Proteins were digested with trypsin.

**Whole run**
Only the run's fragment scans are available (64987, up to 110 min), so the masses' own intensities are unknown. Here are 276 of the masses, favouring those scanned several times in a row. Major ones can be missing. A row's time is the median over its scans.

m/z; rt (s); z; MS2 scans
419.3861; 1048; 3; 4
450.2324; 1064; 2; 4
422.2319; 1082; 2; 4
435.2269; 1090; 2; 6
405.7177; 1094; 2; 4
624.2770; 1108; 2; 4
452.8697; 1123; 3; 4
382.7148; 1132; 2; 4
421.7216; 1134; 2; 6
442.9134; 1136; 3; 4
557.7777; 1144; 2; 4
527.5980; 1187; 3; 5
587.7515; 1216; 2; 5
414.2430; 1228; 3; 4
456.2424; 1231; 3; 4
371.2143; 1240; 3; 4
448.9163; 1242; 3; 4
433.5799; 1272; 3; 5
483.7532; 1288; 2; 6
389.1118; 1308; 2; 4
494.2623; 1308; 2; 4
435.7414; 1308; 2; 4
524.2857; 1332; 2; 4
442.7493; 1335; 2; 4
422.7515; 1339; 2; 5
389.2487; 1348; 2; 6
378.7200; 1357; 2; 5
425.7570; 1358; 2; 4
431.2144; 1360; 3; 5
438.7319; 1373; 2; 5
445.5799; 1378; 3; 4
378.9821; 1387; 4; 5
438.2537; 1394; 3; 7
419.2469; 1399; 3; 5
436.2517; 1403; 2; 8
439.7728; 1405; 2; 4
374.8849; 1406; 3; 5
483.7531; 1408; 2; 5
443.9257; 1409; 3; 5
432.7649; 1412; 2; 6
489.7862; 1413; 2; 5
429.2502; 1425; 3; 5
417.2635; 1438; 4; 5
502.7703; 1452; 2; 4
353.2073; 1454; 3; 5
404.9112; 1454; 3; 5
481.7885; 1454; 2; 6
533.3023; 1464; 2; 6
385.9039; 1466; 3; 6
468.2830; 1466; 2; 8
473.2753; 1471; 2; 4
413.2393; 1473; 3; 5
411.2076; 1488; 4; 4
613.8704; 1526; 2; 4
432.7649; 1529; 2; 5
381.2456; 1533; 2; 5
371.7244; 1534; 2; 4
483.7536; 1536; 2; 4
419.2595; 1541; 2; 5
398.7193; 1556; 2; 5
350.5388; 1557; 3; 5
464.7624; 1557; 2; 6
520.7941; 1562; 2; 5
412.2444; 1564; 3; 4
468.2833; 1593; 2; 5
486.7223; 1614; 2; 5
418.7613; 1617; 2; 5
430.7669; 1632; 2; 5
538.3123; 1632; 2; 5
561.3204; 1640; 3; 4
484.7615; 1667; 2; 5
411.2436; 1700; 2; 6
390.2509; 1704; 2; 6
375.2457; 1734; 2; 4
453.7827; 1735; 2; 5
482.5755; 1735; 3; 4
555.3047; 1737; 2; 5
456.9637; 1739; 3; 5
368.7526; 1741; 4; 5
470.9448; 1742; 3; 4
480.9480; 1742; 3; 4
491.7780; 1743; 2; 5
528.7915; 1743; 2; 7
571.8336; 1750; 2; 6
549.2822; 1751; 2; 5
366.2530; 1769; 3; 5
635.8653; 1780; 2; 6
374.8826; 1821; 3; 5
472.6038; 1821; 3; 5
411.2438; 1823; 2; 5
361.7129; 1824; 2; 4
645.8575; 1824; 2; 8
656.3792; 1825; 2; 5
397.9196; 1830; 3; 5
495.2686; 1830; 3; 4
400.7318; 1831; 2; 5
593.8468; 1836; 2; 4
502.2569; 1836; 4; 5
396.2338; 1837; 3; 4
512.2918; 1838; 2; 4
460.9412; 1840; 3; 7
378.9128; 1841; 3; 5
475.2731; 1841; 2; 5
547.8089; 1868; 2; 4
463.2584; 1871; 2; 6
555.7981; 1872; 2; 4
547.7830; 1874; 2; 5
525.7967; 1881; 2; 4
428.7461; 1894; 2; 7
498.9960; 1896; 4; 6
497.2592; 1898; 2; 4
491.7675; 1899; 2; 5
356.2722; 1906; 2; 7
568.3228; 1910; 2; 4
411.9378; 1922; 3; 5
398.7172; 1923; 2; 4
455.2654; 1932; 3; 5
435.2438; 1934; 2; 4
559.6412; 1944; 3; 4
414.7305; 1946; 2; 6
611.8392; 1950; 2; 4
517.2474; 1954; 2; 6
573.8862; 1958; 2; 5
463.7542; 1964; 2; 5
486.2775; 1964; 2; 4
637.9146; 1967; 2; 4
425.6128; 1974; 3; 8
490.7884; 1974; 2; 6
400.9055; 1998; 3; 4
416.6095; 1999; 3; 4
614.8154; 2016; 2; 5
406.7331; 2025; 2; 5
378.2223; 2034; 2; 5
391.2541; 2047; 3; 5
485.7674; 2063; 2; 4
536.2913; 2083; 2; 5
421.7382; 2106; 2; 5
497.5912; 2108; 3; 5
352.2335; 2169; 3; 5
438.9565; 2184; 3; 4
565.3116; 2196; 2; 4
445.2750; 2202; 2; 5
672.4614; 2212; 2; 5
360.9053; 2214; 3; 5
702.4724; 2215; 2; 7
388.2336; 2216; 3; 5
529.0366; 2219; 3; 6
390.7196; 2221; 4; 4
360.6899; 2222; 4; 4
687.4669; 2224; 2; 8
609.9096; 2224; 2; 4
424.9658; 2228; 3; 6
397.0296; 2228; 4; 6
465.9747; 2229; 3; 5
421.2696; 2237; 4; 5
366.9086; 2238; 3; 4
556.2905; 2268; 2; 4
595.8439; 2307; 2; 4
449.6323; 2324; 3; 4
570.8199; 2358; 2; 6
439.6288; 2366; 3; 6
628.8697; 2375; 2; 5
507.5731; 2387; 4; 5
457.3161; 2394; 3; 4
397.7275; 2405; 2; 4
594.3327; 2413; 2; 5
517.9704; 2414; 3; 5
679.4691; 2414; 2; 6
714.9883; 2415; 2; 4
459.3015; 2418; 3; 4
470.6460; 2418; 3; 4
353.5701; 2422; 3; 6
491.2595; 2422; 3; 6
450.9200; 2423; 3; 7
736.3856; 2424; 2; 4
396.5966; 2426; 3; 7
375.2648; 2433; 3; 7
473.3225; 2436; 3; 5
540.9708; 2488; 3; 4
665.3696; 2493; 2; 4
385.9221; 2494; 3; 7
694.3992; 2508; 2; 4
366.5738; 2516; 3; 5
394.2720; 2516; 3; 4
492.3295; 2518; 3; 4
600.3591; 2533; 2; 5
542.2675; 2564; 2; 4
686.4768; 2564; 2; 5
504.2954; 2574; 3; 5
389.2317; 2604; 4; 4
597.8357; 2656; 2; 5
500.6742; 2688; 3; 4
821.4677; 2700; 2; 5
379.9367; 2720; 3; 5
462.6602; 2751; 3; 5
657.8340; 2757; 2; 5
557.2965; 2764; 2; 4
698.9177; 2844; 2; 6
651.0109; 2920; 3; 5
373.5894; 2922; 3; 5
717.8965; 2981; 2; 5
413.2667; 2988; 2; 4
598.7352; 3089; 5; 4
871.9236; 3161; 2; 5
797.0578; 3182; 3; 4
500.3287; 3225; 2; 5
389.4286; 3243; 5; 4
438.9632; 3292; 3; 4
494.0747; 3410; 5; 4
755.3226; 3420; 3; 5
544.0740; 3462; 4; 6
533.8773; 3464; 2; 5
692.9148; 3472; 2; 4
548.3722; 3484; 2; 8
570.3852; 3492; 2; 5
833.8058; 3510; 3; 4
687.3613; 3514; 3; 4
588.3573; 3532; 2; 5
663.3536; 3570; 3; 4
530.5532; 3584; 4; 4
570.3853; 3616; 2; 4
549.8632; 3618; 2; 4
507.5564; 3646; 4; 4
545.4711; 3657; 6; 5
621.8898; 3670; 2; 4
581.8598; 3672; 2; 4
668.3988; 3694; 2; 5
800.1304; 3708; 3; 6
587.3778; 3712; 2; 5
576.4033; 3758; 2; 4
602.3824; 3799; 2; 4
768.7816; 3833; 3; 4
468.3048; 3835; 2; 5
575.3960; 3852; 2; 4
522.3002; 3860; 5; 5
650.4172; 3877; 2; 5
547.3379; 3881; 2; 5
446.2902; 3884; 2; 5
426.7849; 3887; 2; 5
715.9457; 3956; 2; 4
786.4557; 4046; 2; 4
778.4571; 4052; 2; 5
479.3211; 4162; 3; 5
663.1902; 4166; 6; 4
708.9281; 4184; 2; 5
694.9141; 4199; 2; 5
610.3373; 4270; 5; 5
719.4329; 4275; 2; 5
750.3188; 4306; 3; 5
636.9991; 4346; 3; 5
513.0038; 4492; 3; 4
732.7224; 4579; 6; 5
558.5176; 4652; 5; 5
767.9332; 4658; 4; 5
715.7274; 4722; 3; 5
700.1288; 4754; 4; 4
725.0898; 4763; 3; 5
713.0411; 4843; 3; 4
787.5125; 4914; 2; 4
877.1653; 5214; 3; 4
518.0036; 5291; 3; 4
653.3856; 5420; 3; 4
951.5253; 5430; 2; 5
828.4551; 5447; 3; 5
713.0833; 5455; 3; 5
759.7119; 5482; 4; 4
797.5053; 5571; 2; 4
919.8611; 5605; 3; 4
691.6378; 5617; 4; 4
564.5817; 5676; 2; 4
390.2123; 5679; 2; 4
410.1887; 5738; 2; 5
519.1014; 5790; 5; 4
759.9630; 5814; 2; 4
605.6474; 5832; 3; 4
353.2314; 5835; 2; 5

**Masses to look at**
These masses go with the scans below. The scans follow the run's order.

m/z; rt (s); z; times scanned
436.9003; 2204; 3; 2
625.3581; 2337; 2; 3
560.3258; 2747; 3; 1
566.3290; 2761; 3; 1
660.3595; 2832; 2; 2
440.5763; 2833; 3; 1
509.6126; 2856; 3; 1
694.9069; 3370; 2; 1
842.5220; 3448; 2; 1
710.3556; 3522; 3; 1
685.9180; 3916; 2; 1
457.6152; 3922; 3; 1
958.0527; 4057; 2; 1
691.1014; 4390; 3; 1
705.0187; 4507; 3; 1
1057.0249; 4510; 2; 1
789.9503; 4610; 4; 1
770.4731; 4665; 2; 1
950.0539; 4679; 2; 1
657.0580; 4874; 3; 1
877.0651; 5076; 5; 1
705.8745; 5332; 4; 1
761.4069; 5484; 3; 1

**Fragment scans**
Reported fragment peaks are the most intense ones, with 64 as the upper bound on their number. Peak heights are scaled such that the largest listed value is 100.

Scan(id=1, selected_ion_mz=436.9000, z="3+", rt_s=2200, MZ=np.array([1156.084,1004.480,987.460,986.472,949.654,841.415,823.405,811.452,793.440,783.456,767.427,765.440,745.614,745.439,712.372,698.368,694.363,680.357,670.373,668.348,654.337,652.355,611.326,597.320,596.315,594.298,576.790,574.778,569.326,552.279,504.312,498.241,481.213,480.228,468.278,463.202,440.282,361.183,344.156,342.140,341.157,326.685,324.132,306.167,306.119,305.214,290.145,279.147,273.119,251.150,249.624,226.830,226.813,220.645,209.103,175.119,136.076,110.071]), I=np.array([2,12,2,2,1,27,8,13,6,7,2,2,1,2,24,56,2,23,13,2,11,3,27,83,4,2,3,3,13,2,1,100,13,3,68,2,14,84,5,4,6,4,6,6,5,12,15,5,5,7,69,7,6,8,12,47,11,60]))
Proposed peptide: [+304.2071]-YETLHADR
Reliability: secure
Ions assigned: 110.071 (Imm-H), 136.076 (Imm-Y), 175.119 (y1), 209.103 (internal HA), 249.624 (y4²⁺), 251.150 (internal LH), 273.119 (y2-NH3), 290.145 (y2), 305.214 (tag ion), 306.167 (y5²⁺), 324.132 (internal HAD), 344.156 (y3-NH3), 361.183 (y3), 440.282 (a1), 468.278 (b1), 480.228 (y4-H2O), 481.213 (y4-NH3), 498.241 (y4), 569.326 (a2), 594.298 (y5-NH3), 597.320 (b2), 611.326 (y5), 670.373 (a3), 680.357 (b3-H2O), 694.363 (y6-H2O), 698.368 (b3), 712.372 (y6), 783.456 (a4), 793.440 (b4-H2O), 811.452 (b4), 823.405 (y7-H2O), 841.415 (y7)

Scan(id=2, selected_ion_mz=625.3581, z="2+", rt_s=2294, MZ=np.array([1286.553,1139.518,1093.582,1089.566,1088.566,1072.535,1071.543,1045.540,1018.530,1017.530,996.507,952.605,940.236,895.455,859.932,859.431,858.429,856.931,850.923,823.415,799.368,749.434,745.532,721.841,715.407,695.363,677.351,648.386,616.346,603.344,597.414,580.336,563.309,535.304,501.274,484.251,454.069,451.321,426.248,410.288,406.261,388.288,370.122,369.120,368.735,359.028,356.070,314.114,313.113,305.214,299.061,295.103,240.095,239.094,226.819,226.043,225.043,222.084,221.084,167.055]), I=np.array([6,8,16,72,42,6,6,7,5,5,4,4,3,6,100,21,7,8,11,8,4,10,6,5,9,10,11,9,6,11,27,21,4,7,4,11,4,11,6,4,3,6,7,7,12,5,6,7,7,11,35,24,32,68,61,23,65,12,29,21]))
Proposed peptide: [+304.2071]-TELTPTQR
Reliability: uncertain
Ions assigned: 305.214 (tag ion), 406.261 (b1), 484.251 (y4-NH3), 501.274 (y4), 535.304 (b2), 616.346 (precursor-H2O²⁺), 648.386 (b3), 715.407 (y6), 749.434 (b4)

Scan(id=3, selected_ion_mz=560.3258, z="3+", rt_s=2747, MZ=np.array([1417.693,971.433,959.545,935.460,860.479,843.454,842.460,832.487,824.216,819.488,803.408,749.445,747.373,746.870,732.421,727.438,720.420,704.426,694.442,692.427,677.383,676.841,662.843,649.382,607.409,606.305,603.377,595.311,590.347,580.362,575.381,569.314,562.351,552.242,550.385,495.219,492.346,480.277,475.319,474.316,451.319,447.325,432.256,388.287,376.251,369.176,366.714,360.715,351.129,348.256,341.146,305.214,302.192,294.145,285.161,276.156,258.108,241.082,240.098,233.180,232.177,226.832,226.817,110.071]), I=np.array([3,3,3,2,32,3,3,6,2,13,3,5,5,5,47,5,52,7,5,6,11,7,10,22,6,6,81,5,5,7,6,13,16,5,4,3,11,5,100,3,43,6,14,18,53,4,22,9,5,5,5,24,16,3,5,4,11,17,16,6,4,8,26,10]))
Proposed peptide: [+304.2071]-AVQEQVAS[-18.0106]EK[+304.2071]
Reliability: favoured
Other possibilities: [+304.2071]-AVQEQVASE[-18.0106]K[+304.2071] (outside chance)
These differ only in where the modification sits.
Ions assigned, taking the likeliest candidate: 240.098 (internal QE-H2O), 258.108 (internal QE), 305.214 (tag ion), 348.256 (a1), 360.715 (y4²⁺), 369.176 (internal VAS[-18.0106]E), 376.251 (b1), 447.325 (a2), 451.319 (y1), 475.319 (b2), 562.351 (y2-H2O), 575.381 (a3), 580.362 (y2), 603.377 (b3), 649.382 (y3), 704.426 (a4), 720.420 (y4), 732.421 (b4), 819.488 (y5), 832.487 (a5), 842.460 (b5-H2O), 843.454 (b5-NH3), 860.479 (b5), 959.545 (b6)

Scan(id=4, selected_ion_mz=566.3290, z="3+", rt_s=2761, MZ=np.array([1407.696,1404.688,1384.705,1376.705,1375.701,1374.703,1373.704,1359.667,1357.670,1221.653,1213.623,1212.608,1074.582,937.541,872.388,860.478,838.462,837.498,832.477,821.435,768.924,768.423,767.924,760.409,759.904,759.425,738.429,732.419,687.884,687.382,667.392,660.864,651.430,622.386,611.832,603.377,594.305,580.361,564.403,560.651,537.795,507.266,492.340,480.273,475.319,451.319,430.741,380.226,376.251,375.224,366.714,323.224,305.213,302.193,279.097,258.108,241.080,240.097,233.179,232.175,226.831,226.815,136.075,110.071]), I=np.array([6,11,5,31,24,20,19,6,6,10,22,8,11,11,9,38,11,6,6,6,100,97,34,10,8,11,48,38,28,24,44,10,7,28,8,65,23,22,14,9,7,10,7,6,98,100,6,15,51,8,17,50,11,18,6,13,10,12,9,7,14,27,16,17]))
Proposed peptide: [+304.2071]-AVQEQVASEK[+304.2071]
Reliability: secure
Ions assigned: 305.213 (tag ion), 376.251 (b1), 451.319 (y1), 475.319 (b2), 560.651 (precursor-NH3³⁺), 580.361 (y2), 603.377 (b3), 611.832 (y8²⁺), 667.392 (y3), 732.419 (b4), 738.429 (y4), 832.477 (a5), 837.498 (y5), 860.478 (b5)

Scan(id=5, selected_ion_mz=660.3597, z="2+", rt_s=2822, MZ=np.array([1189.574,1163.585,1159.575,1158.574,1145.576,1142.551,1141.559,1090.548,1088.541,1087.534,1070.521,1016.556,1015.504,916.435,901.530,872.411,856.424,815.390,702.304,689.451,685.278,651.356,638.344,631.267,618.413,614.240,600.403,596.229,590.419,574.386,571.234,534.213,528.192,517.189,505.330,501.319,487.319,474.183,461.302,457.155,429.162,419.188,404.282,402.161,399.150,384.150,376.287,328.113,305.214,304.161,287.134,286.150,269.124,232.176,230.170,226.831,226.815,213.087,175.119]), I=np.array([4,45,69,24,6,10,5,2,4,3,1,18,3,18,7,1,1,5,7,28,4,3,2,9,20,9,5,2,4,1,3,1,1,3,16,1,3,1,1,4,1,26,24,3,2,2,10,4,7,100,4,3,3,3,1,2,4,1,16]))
Proposed peptide: [+304.2071]-VTIAPDDER
Reliability: secure
Ions assigned: 175.119 (y1), 213.087 (internal PD), 286.150 (y2-H2O), 287.134 (y2-NH3), 304.161 (y2), 305.214 (tag ion), 328.113 (internal PDD), 376.287 (a1), 399.150 (internal APDD), 402.161 (y3-NH3), 404.282 (b1), 419.188 (y3), 457.155 (internal PDDE), 487.319 (b2-H2O), 505.330 (b2), 517.189 (y4-NH3), 534.213 (y4), 590.419 (a3), 600.403 (b3-H2O), 614.240 (y5-NH3), 618.413 (b3), 631.267 (y5), 651.356 (precursor-H2O²⁺), 685.278 (y6-NH3), 689.451 (b4), 702.304 (y6), 815.390 (y7), 901.530 (b6), 916.435 (y8), 1016.556 (b7)

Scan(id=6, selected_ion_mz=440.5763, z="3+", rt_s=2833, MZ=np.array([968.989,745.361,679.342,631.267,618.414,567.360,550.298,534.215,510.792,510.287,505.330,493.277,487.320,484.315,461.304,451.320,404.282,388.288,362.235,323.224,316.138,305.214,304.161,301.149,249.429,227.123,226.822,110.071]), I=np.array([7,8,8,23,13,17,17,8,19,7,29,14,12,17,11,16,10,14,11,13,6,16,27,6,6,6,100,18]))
Same neutral mass as scan 5, in a different charge state and at about the same time. Shared peaks include scan 5's b1, b2, b3, y2, y4 and y5.
Proposed peptide: [+304.2071]-VTIAPDDER
Reliability: secure
Ions assigned: 304.161 (y2), 305.214 (tag ion), 316.138 (y5²⁺), 404.282 (b1), 487.320 (b2-H2O), 505.330 (b2), 534.215 (y4), 618.414 (b3), 631.267 (y5)

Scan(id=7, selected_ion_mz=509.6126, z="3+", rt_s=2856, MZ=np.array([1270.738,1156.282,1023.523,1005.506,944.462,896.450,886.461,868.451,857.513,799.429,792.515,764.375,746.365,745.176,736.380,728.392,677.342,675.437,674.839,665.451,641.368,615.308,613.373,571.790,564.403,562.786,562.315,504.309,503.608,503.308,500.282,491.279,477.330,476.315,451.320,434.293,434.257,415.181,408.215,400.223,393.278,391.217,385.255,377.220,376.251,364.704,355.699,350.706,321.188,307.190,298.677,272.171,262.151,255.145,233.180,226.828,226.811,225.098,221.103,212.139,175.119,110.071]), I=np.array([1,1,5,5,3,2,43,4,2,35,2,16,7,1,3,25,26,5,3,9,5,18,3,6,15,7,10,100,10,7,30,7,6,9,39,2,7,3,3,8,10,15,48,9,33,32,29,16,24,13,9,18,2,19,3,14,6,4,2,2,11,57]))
Proposed peptide: [+304.2071]-AQHSALDDIPR
Reliability: secure
Ions assigned: 110.071 (Imm-H), 175.119 (y1), 225.098 (internal HS), 255.145 (y2-NH3), 272.171 (y2), 321.188 (b3²⁺), 355.699 (b4-H2O²⁺), 364.704 (b4²⁺), 376.251 (b1), 385.255 (y3), 391.217 (b5-H2O²⁺), 400.223 (b5²⁺), 415.181 (internal ALDD), 476.315 (a2), 500.282 (y4), 503.608 (precursor-H2O³⁺), 504.309 (b2), 562.786 (b8-H2O²⁺), 571.790 (b8²⁺), 613.373 (a3), 615.308 (y5), 641.368 (b3), 799.429 (b5), 868.451 (y8-H2O), 886.461 (y8), 1005.506 (y9-H2O), 1023.523 (y9)

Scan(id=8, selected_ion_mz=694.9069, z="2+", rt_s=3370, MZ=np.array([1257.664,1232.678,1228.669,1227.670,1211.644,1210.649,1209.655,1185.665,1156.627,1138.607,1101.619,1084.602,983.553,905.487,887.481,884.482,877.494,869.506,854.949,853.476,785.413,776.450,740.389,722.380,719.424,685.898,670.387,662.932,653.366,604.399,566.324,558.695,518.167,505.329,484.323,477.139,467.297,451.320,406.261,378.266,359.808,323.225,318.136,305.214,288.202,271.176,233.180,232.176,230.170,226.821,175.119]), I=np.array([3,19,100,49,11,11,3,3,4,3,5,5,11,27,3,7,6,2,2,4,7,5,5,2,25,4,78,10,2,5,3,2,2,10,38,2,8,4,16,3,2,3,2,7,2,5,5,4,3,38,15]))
Proposed peptide: [+304.2071]-TVVDGEPVLR
Reliability: secure
Ions assigned: 175.119 (y1), 271.176 (y2-NH3), 288.202 (y2), 305.214 (tag ion), 378.266 (a1), 406.261 (b1), 467.297 (y4-NH3), 484.323 (y4), 505.329 (b2), 604.399 (b3), 653.366 (y6-NH3), 670.387 (y6), 685.898 (precursor-H2O²⁺), 719.424 (b4), 776.450 (b5), 785.413 (y7), 877.494 (a6), 884.482 (y8), 887.481 (b6-H2O), 905.487 (b6), 983.553 (y9), 1101.619 (b8)

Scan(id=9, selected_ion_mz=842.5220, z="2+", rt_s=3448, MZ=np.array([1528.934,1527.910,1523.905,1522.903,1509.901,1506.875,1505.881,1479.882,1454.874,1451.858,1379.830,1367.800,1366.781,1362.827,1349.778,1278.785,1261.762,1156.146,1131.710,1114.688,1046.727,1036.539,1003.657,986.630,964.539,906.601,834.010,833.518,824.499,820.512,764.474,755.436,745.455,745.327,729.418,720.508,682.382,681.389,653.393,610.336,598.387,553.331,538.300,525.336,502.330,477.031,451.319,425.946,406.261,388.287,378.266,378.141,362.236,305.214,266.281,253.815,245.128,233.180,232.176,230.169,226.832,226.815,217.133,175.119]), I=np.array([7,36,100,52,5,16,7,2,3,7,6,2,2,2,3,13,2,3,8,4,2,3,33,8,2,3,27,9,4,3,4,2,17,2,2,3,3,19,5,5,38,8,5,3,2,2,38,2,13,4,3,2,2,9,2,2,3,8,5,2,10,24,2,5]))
Proposed peptide: [+304.2071]-TFQPSVLK[+304.2071]R
Reliability: secure
Ions assigned: 175.119 (y1), 305.214 (tag ion), 378.266 (a1), 406.261 (b1), 502.330 (y6²⁺), 525.336 (a2), 553.331 (b2), 653.393 (a3), 681.389 (b3), 720.508 (y3), 833.518 (precursor-H2O²⁺), 834.010 (precursor-NH3²⁺), 906.601 (y5), 964.539 (b6), 986.630 (y6-NH3), 1003.657 (y6), 1114.688 (y7-NH3), 1131.710 (y7), 1261.762 (y8-NH3), 1278.785 (y8), 1509.901 (b8)

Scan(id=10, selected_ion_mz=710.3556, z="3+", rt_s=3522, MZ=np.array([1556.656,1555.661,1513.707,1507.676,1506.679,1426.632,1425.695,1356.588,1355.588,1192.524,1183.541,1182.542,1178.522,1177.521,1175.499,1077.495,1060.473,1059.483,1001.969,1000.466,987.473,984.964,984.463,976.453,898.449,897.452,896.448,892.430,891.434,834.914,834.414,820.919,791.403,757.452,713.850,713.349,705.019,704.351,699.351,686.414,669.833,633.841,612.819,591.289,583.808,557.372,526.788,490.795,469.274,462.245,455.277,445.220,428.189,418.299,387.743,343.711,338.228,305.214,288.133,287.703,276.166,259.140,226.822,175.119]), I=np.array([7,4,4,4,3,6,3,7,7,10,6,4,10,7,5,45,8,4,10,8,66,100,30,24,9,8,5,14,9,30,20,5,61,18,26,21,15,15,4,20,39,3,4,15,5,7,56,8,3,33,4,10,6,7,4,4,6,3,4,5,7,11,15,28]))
Proposed peptide: [+304.2071]-LREAYDNGDSIEWTR
Reliability: secure
Ions assigned: 175.119 (y1), 259.140 (y2-NH3), 276.166 (y2), 287.703 (b2²⁺), 288.133 (internal WT), 305.214 (tag ion), 343.711 (b3-NH3²⁺), 387.743 (b4²⁺), 418.299 (b1), 445.220 (y3-NH3), 462.245 (y3), 469.274 (b5²⁺), 526.788 (b6²⁺), 557.372 (b2-NH3), 583.808 (b7²⁺), 591.289 (y4), 669.833 (b9²⁺), 686.414 (b3-NH3), 704.351 (precursor-H2O³⁺), 713.349 (b10²⁺), 713.850 (b10²⁺ isotope), 757.452 (b4-NH3), 791.403 (y6), 834.414 (b12²⁺), 834.914 (b12²⁺ isotope), 1059.483 (y9-H2O), 1060.473 (y9-NH3), 1077.495 (y9), 1175.499 (y10-NH3), 1192.524 (y10), 1355.588 (y11), 1356.588 (y11 isotope), 1425.695 (b10), 1426.632 (y12), 1555.661 (y13), 1556.656 (y13 isotope)

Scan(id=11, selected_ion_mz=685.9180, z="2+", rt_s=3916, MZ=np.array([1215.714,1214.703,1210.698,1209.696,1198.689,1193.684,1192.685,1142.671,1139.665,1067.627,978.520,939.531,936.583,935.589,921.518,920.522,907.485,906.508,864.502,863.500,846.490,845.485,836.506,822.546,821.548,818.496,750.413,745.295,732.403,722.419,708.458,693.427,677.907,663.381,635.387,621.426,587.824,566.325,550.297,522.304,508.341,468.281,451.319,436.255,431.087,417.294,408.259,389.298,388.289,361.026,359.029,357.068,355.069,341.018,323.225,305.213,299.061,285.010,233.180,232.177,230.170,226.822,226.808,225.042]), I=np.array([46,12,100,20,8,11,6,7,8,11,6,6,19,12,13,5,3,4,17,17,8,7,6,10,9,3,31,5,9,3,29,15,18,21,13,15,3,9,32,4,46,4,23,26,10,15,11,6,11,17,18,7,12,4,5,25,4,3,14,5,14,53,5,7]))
Proposed peptide: [+304.2071]-MNLSIGK[+304.2071]
Reliability: secure
Ions assigned: 305.213 (tag ion), 408.259 (a1), 436.255 (b1), 451.319 (y1), 508.341 (y2), 522.304 (a2), 550.297 (b2), 621.426 (y3), 635.387 (a3), 663.381 (b3), 708.458 (y4), 722.419 (a4), 732.403 (b4-H2O), 750.413 (b4), 821.548 (y5), 845.485 (b5-H2O), 863.500 (b5), 864.502 (b5 isotope), 920.522 (b6), 935.589 (y6)

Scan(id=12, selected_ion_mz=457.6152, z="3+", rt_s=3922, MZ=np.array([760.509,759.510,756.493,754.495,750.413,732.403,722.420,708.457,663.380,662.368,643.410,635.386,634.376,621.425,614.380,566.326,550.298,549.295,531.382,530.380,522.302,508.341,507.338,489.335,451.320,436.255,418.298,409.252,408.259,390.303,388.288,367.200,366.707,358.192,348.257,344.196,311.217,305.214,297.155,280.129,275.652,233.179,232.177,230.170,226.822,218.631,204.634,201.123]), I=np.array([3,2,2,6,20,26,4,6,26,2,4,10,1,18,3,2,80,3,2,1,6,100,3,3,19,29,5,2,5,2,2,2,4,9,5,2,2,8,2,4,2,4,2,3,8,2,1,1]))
The same neutral mass as scan 11, in a different charge state and at about the same time. Shared peaks include that scan's b1, b2, b3, b4, y1, y2, y3 and y4.
Proposed peptide: [+304.2071]-MNLSIGK[+304.2071]
Reliability: secure
Ions assigned: 201.123 (internal LS), 305.214 (tag ion), 311.217 (y3²⁺), 408.259 (a1), 436.255 (b1), 451.320 (y1), 508.341 (y2), 522.302 (a2), 550.298 (b2), 621.425 (y3), 635.386 (a3), 663.380 (b3), 708.457 (y4), 722.420 (a4), 732.403 (b4-H2O), 750.413 (b4)

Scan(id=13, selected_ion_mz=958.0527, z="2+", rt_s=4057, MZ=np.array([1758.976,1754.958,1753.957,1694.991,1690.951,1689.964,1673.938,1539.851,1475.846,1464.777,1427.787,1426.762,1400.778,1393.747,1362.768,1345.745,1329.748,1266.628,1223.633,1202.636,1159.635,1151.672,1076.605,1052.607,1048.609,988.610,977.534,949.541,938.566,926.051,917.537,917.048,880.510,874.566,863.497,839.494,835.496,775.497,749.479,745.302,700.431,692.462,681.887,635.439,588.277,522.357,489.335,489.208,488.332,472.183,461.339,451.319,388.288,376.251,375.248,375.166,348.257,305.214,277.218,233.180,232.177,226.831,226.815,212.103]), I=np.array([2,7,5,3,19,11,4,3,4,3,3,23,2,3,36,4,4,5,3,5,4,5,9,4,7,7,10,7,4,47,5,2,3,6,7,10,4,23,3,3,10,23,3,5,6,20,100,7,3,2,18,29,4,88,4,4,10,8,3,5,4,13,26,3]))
Proposed peptide: [+304.2071]-AIPNYNVM[+15.9949]GLAK[+304.2071]
Reliability: secure
Ions assigned: 212.103 (internal PN), 305.214 (tag ion), 348.257 (a1), 375.166 (internal PNY), 376.251 (b1), 451.319 (y1), 461.339 (a2), 489.208 (internal PNYN), 489.335 (b2), 522.357 (y2), 588.277 (internal PNYNV), 635.439 (y3), 692.462 (y4), 700.431 (b4), 775.497 (y5-CH4SO), 835.496 (a5), 839.494 (y5), 863.497 (b5), 874.566 (y6-CH4SO), 926.051 (precursor-CH4SO²⁺), 938.566 (y6), 949.541 (precursor-NH3²⁺), 977.534 (b6), 988.610 (y7-CH4SO), 1048.609 (a7), 1052.607 (y7), 1076.605 (b7), 1151.672 (y8-CH4SO), 1159.635 (b8-CH4SO), 1223.633 (b8), 1329.748 (b10-CH4SO), 1362.768 (y10-CH4SO), 1393.747 (b10), 1400.778 (b11-CH4SO), 1426.762 (y10), 1464.777 (b11), 1475.846 (y11-CH4SO), 1539.851 (y11)

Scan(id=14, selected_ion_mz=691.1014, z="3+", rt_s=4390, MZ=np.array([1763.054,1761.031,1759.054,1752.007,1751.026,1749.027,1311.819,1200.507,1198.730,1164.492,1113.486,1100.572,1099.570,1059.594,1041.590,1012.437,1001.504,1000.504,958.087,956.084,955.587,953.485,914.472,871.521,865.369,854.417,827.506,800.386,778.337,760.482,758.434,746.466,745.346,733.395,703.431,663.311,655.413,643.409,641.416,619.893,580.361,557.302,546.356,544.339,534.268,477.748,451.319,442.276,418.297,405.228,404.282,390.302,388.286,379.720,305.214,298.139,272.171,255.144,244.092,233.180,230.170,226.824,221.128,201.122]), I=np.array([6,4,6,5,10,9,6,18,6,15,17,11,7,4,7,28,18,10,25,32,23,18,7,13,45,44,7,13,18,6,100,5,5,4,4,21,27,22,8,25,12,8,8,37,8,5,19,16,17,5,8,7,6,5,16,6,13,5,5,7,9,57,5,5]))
Proposed peptide: [+304.2071]-LQTLLAK[+304.2071]DEK[+304.2071]
Reliability: probable
Ions assigned: 305.214 (tag ion), 390.302 (a1), 418.297 (b1), 451.319 (y1), 546.356 (b2), 580.361 (y2), 746.466 (b8²⁺), 760.482 (b4), 827.506 (y9²⁺), 1198.730 (y5), 1311.819 (y6)

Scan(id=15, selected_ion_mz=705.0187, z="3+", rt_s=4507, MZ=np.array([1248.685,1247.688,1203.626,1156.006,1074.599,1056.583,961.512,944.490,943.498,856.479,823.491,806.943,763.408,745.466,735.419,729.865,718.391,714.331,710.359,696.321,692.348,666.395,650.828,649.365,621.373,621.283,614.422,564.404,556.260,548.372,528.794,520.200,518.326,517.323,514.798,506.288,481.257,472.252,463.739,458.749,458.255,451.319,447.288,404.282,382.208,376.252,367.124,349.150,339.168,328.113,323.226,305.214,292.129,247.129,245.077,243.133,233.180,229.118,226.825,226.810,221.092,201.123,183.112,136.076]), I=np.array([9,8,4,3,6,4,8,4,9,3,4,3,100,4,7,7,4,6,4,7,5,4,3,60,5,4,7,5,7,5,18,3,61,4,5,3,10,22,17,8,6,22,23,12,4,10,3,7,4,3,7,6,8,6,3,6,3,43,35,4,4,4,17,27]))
Proposed peptide: [+304.2071]-AAAMNPTLEDTGYQVEV
Reliability: secure
Ions assigned: 136.076 (Imm-Y), 221.092 (internal GY), 229.118 (y2-H2O), 243.133 (internal LE), 245.077 (internal ED), 247.129 (y2), 292.129 (internal YQ), 305.214 (tag ion), 349.150 (internal GYQ), 376.252 (b1), 447.288 (b2), 518.326 (b3), 556.260 (y15³⁺), 621.373 (a4), 649.365 (b4), 735.419 (a5), 763.408 (b5), 943.498 (b7-H2O), 944.490 (b7-NH3), 961.512 (b7), 1056.583 (b8-H2O), 1074.599 (b8), 1203.626 (b9)

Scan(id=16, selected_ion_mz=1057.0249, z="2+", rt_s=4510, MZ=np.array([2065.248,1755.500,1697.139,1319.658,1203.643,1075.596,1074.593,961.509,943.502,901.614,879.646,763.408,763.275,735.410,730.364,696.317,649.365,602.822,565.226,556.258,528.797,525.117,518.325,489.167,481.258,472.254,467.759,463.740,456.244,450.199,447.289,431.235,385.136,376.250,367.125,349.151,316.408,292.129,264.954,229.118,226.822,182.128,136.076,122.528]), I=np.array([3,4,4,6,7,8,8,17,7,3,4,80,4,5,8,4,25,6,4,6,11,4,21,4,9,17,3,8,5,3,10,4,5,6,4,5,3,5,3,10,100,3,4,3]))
The same neutral mass as scan 15, in a different charge state and at about the same time. Recurring here: scan 15's b1, b2, b3, b4, b5, b7, b8 and b9.
Proposed peptide: [+304.2071]-AAAMNPTLEDTGYQVEV
Reliability: secure
Ions assigned: 136.076 (Imm-Y), 229.118 (y2-H2O), 292.129 (internal YQ), 349.151 (internal GYQ), 376.250 (b1), 447.289 (b2), 450.199 (internal TGYQ), 456.244 (y4-H2O), 518.325 (b3), 556.258 (internal PTLED), 649.365 (b4), 735.410 (a5), 763.408 (b5), 943.502 (b7-H2O), 961.509 (b7), 1074.593 (b8), 1075.596 (b8 isotope), 1203.643 (b9)

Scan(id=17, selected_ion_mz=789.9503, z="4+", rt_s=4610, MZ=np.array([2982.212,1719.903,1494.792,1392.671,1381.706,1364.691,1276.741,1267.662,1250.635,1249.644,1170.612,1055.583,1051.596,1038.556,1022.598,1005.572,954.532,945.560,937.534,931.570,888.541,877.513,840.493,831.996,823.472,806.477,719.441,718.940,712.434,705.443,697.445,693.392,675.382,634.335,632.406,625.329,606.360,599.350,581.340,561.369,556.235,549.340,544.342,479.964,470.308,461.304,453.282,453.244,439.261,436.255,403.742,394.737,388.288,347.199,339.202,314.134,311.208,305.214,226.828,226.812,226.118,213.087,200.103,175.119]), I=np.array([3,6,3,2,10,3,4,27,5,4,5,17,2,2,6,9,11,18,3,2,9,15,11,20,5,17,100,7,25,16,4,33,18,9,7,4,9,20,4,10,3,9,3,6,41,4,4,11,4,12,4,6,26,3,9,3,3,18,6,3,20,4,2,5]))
Proposed peptide: [+304.2071]-MLGSLAQK[+304.2071]PQINPDTNQLEPVVR
Reliability: secure
Ions assigned: 175.119 (y1), 200.103 (internal AQ), 213.087 (internal PD), 226.118 (internal PQ), 305.214 (tag ion), 314.134 (internal PDT), 339.202 (internal PQI), 436.255 (b1), 453.244 (internal PQIN), 453.282 (y4-NH3), 470.308 (y4), 549.340 (b2), 556.235 (internal PDTNQ), 561.369 (internal QK[+304.2071]), 581.340 (y5-H2O), 599.350 (y5), 606.360 (b3), 625.329 (y11-H2O²⁺), 632.406 (internal AQK[+304.2071]), 634.335 (y11²⁺), 675.382 (b4-H2O), 693.392 (b4), 712.434 (y6), 719.441 (b8²⁺), 806.477 (b5), 823.472 (y7-NH3), 831.996 (b10²⁺), 840.493 (y7), 877.513 (b6), 888.541 (b11²⁺), 945.560 (b12²⁺), 954.532 (y8), 1005.572 (b7), 1038.556 (y9-NH3), 1051.596 (b14²⁺), 1055.583 (y9), 1170.612 (y10), 1249.644 (y11-H2O), 1250.635 (y11-NH3), 1267.662 (y11), 1364.691 (y12-NH3), 1381.706 (y12), 1494.792 (y13), 1719.903 (y15)

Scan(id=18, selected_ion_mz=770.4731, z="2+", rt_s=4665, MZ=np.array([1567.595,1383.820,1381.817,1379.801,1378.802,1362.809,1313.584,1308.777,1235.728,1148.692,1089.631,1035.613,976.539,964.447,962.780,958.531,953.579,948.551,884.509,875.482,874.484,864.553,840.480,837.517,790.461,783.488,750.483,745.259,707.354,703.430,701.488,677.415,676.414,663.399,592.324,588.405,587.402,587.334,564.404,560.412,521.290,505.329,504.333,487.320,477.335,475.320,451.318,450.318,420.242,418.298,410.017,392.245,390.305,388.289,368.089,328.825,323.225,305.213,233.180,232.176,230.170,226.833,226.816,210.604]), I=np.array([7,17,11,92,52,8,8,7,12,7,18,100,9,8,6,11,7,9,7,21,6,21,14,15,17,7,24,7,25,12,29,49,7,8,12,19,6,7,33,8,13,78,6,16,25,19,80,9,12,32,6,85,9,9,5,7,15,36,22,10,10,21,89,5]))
Proposed peptide: [+304.2071]-SIPTSWLK[+304.2071]
Reliability: secure
Ions assigned: 305.213 (tag ion), 392.245 (b1), 451.318 (y1), 477.335 (a2), 487.320 (b2-H2O), 505.329 (b2), 564.404 (y2), 703.430 (b4), 750.483 (y3), 790.461 (b5), 837.517 (y4), 948.551 (a6), 958.531 (b6-H2O), 976.539 (b6), 1035.613 (y6), 1089.631 (b7), 1148.692 (y7)

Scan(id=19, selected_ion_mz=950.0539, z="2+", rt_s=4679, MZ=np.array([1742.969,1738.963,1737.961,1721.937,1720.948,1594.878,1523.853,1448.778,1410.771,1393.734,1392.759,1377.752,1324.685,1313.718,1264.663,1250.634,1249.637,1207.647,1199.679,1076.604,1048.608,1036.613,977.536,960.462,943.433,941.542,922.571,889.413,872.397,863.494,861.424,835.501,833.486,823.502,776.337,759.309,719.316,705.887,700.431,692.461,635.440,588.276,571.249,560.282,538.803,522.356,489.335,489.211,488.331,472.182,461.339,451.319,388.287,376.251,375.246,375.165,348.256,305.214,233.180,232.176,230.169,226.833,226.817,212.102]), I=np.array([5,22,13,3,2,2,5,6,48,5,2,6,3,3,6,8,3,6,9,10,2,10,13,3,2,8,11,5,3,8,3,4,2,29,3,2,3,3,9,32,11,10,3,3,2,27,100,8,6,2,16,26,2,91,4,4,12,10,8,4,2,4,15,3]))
Relative to scan 13, this peptide measures about 16.00 Da lighter. Shared peaks include that scan's b4, b5, b6, b7, y1, y2, y3 and y4. Shifted by that mass: scan 13's b8 to 1207.647, b10 to 1377.752, b11 to 1448.778, y5 to 823.502, y6 to 922.571.
Proposed peptide: [+304.2071]-AIPNYNVMGLAK[+304.2071]
Reliability: secure
Ions assigned: 212.102 (internal PN), 305.214 (tag ion), 348.256 (a1), 375.165 (internal PNY), 376.251 (b1), 451.319 (y1), 461.339 (a2), 489.211 (internal PNYN), 489.335 (b2), 522.356 (y2), 588.276 (internal PNYNV), 635.440 (y3), 692.461 (y4), 700.431 (b4), 705.887 (y10²⁺), 719.316 (internal PNYNVM), 823.502 (y5), 835.501 (a5), 863.494 (b5), 922.571 (y6), 941.542 (precursor-NH3²⁺), 977.536 (b6), 1036.613 (y7), 1048.608 (a7), 1076.604 (b7), 1199.679 (y8), 1207.647 (b8), 1264.663 (b9), 1313.718 (y9), 1377.752 (b10), 1393.734 (y10-NH3), 1410.771 (y10), 1448.778 (b11), 1523.853 (y11)

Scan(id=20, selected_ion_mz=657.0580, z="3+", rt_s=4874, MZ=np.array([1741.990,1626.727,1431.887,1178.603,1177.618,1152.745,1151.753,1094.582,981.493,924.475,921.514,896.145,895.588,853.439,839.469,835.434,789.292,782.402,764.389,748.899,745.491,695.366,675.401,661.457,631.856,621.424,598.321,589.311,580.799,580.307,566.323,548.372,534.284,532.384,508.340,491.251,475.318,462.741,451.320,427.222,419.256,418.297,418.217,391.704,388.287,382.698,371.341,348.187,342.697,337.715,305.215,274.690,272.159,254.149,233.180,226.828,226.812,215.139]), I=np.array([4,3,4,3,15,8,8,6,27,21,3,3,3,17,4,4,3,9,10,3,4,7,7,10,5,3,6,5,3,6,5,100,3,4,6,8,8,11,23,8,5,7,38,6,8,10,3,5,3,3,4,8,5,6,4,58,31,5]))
Proposed peptide: [+304.2071]-NFESAAGLTIIPK[+304.2071]
Reliability: secure
Ions assigned: 215.139 (internal LT), 254.149 (internal GLT-H2O), 272.159 (internal GLT), 274.690 (y2²⁺), 305.215 (tag ion), 419.256 (b1), 451.320 (y1), 548.372 (y2), 566.323 (b2), 661.457 (y3), 695.366 (b3), 764.389 (b4-H2O), 782.402 (b4), 835.434 (b5-H2O), 853.439 (b5), 924.475 (b6), 981.493 (b7), 1094.582 (b8), 1177.618 (b9-H2O), 1178.603 (b9-NH3)

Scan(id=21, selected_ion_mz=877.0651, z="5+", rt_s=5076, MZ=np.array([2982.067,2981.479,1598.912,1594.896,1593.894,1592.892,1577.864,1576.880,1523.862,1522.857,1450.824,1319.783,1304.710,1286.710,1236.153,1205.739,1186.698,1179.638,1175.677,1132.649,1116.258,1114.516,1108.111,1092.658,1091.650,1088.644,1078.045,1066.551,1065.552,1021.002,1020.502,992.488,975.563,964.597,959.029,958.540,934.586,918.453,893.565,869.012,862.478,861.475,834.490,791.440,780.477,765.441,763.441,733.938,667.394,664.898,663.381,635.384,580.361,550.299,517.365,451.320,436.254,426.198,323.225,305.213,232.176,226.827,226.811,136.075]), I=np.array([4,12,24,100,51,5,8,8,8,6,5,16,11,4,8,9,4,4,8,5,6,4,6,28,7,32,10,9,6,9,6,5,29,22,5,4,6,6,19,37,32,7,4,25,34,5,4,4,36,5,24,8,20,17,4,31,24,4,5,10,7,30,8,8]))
Proposed peptide: not identified
Several fragments fit a peptide of similar m/z: [+304.2071]-MNIQALLSEK[+304.2071] (2+, m/z 878.02): 451.320 (y1), 550.299 (b2), 580.361 (y2), 663.381 (b3), 667.394 (y3), 780.477 (y4), 791.440 (b4), 862.478 (b5), 893.565 (y5), 964.597 (y6), 975.563 (b6), 1088.644 (b7), 1092.658 (y7), 1175.677 (b8), 1205.739 (y8), 1319.783 (y9)

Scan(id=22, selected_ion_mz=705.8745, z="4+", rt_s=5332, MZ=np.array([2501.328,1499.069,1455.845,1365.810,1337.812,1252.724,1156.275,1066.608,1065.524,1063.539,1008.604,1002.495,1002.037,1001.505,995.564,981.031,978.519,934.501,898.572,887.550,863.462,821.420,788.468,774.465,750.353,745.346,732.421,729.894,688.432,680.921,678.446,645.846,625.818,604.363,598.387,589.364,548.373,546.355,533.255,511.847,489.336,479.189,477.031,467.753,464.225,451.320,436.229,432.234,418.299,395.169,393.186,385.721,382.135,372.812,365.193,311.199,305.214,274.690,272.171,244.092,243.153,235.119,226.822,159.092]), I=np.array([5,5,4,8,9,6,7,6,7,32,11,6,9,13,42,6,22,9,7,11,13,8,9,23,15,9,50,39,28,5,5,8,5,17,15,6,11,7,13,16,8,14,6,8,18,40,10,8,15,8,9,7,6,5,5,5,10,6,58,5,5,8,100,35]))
Proposed peptide: [+304.2071]-IADQMAEWLPASHAPNWFK[+304.2071]
Reliability: secure
Ions assigned: 159.092 (Imm-W), 305.214 (tag ion), 393.186 (internal PASH), 418.299 (b1), 451.320 (y1), 464.225 (internal PASHA), 489.336 (b2), 598.387 (y2), 604.363 (b3), 645.846 (y8²⁺), 729.894 (y10²⁺), 732.421 (b4), 863.462 (b5), 934.501 (b6), 995.564 (y5), 1063.539 (b7), 1066.608 (y6)

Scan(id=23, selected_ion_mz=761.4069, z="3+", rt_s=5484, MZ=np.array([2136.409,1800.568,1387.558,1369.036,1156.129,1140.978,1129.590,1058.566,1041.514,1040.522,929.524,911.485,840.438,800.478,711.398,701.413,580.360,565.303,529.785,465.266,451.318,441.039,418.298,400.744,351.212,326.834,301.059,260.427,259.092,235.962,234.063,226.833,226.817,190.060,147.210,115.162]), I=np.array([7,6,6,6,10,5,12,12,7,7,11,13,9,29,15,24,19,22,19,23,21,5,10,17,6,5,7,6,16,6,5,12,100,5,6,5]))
Proposed peptide: [+304.2071]-LPDAVEEAIEAEMEK[+304.2071]
Reliability: secure
Ions assigned: 418.298 (b1), 451.318 (y1), 580.360 (y2), 701.413 (b4), 711.398 (y3), 800.478 (b5), 840.438 (y4), 911.485 (y5), 929.524 (b6), 1040.522 (y6), 1058.566 (b7)

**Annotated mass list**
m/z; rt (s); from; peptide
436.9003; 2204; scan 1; [+304.2071]-YETLHADR
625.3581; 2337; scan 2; [+304.2071]-TELTPTQR (uncertain)
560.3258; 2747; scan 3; [+304.2071]-AVQEQVAS[-18.0106]EK[+304.2071] (site uncertain)
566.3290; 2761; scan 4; [+304.2071]-AVQEQVASEK[+304.2071]
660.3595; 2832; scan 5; [+304.2071]-VTIAPDDER
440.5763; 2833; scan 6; [+304.2071]-VTIAPDDER
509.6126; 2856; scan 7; [+304.2071]-AQHSALDDIPR
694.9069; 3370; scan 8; [+304.2071]-TVVDGEPVLR
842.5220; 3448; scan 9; [+304.2071]-TFQPSVLK[+304.2071]R
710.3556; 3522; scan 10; [+304.2071]-LREAYDNGDSIEWTR
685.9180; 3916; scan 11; [+304.2071]-MNLSIGK[+304.2071]
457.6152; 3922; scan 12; [+304.2071]-MNLSIGK[+304.2071]
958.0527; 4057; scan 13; [+304.2071]-AIPNYNVM[+15.9949]GLAK[+304.2071]
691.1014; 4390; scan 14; [+304.2071]-LQTLLAK[+304.2071]DEK[+304.2071]
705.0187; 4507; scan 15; [+304.2071]-AAAMNPTLEDTGYQVEV
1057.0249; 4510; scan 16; [+304.2071]-AAAMNPTLEDTGYQVEV
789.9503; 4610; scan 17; [+304.2071]-MLGSLAQK[+304.2071]PQINPDTNQLEPVVR
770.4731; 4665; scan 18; [+304.2071]-SIPTSWLK[+304.2071]
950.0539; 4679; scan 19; [+304.2071]-AIPNYNVMGLAK[+304.2071]
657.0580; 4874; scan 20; [+304.2071]-NFESAAGLTIIPK[+304.2071]
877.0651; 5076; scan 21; not assigned
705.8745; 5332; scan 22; [+304.2071]-IADQMAEWLPASHAPNWFK[+304.2071]
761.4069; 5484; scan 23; [+304.2071]-LPDAVEEAIEAEMEK[+304.2071]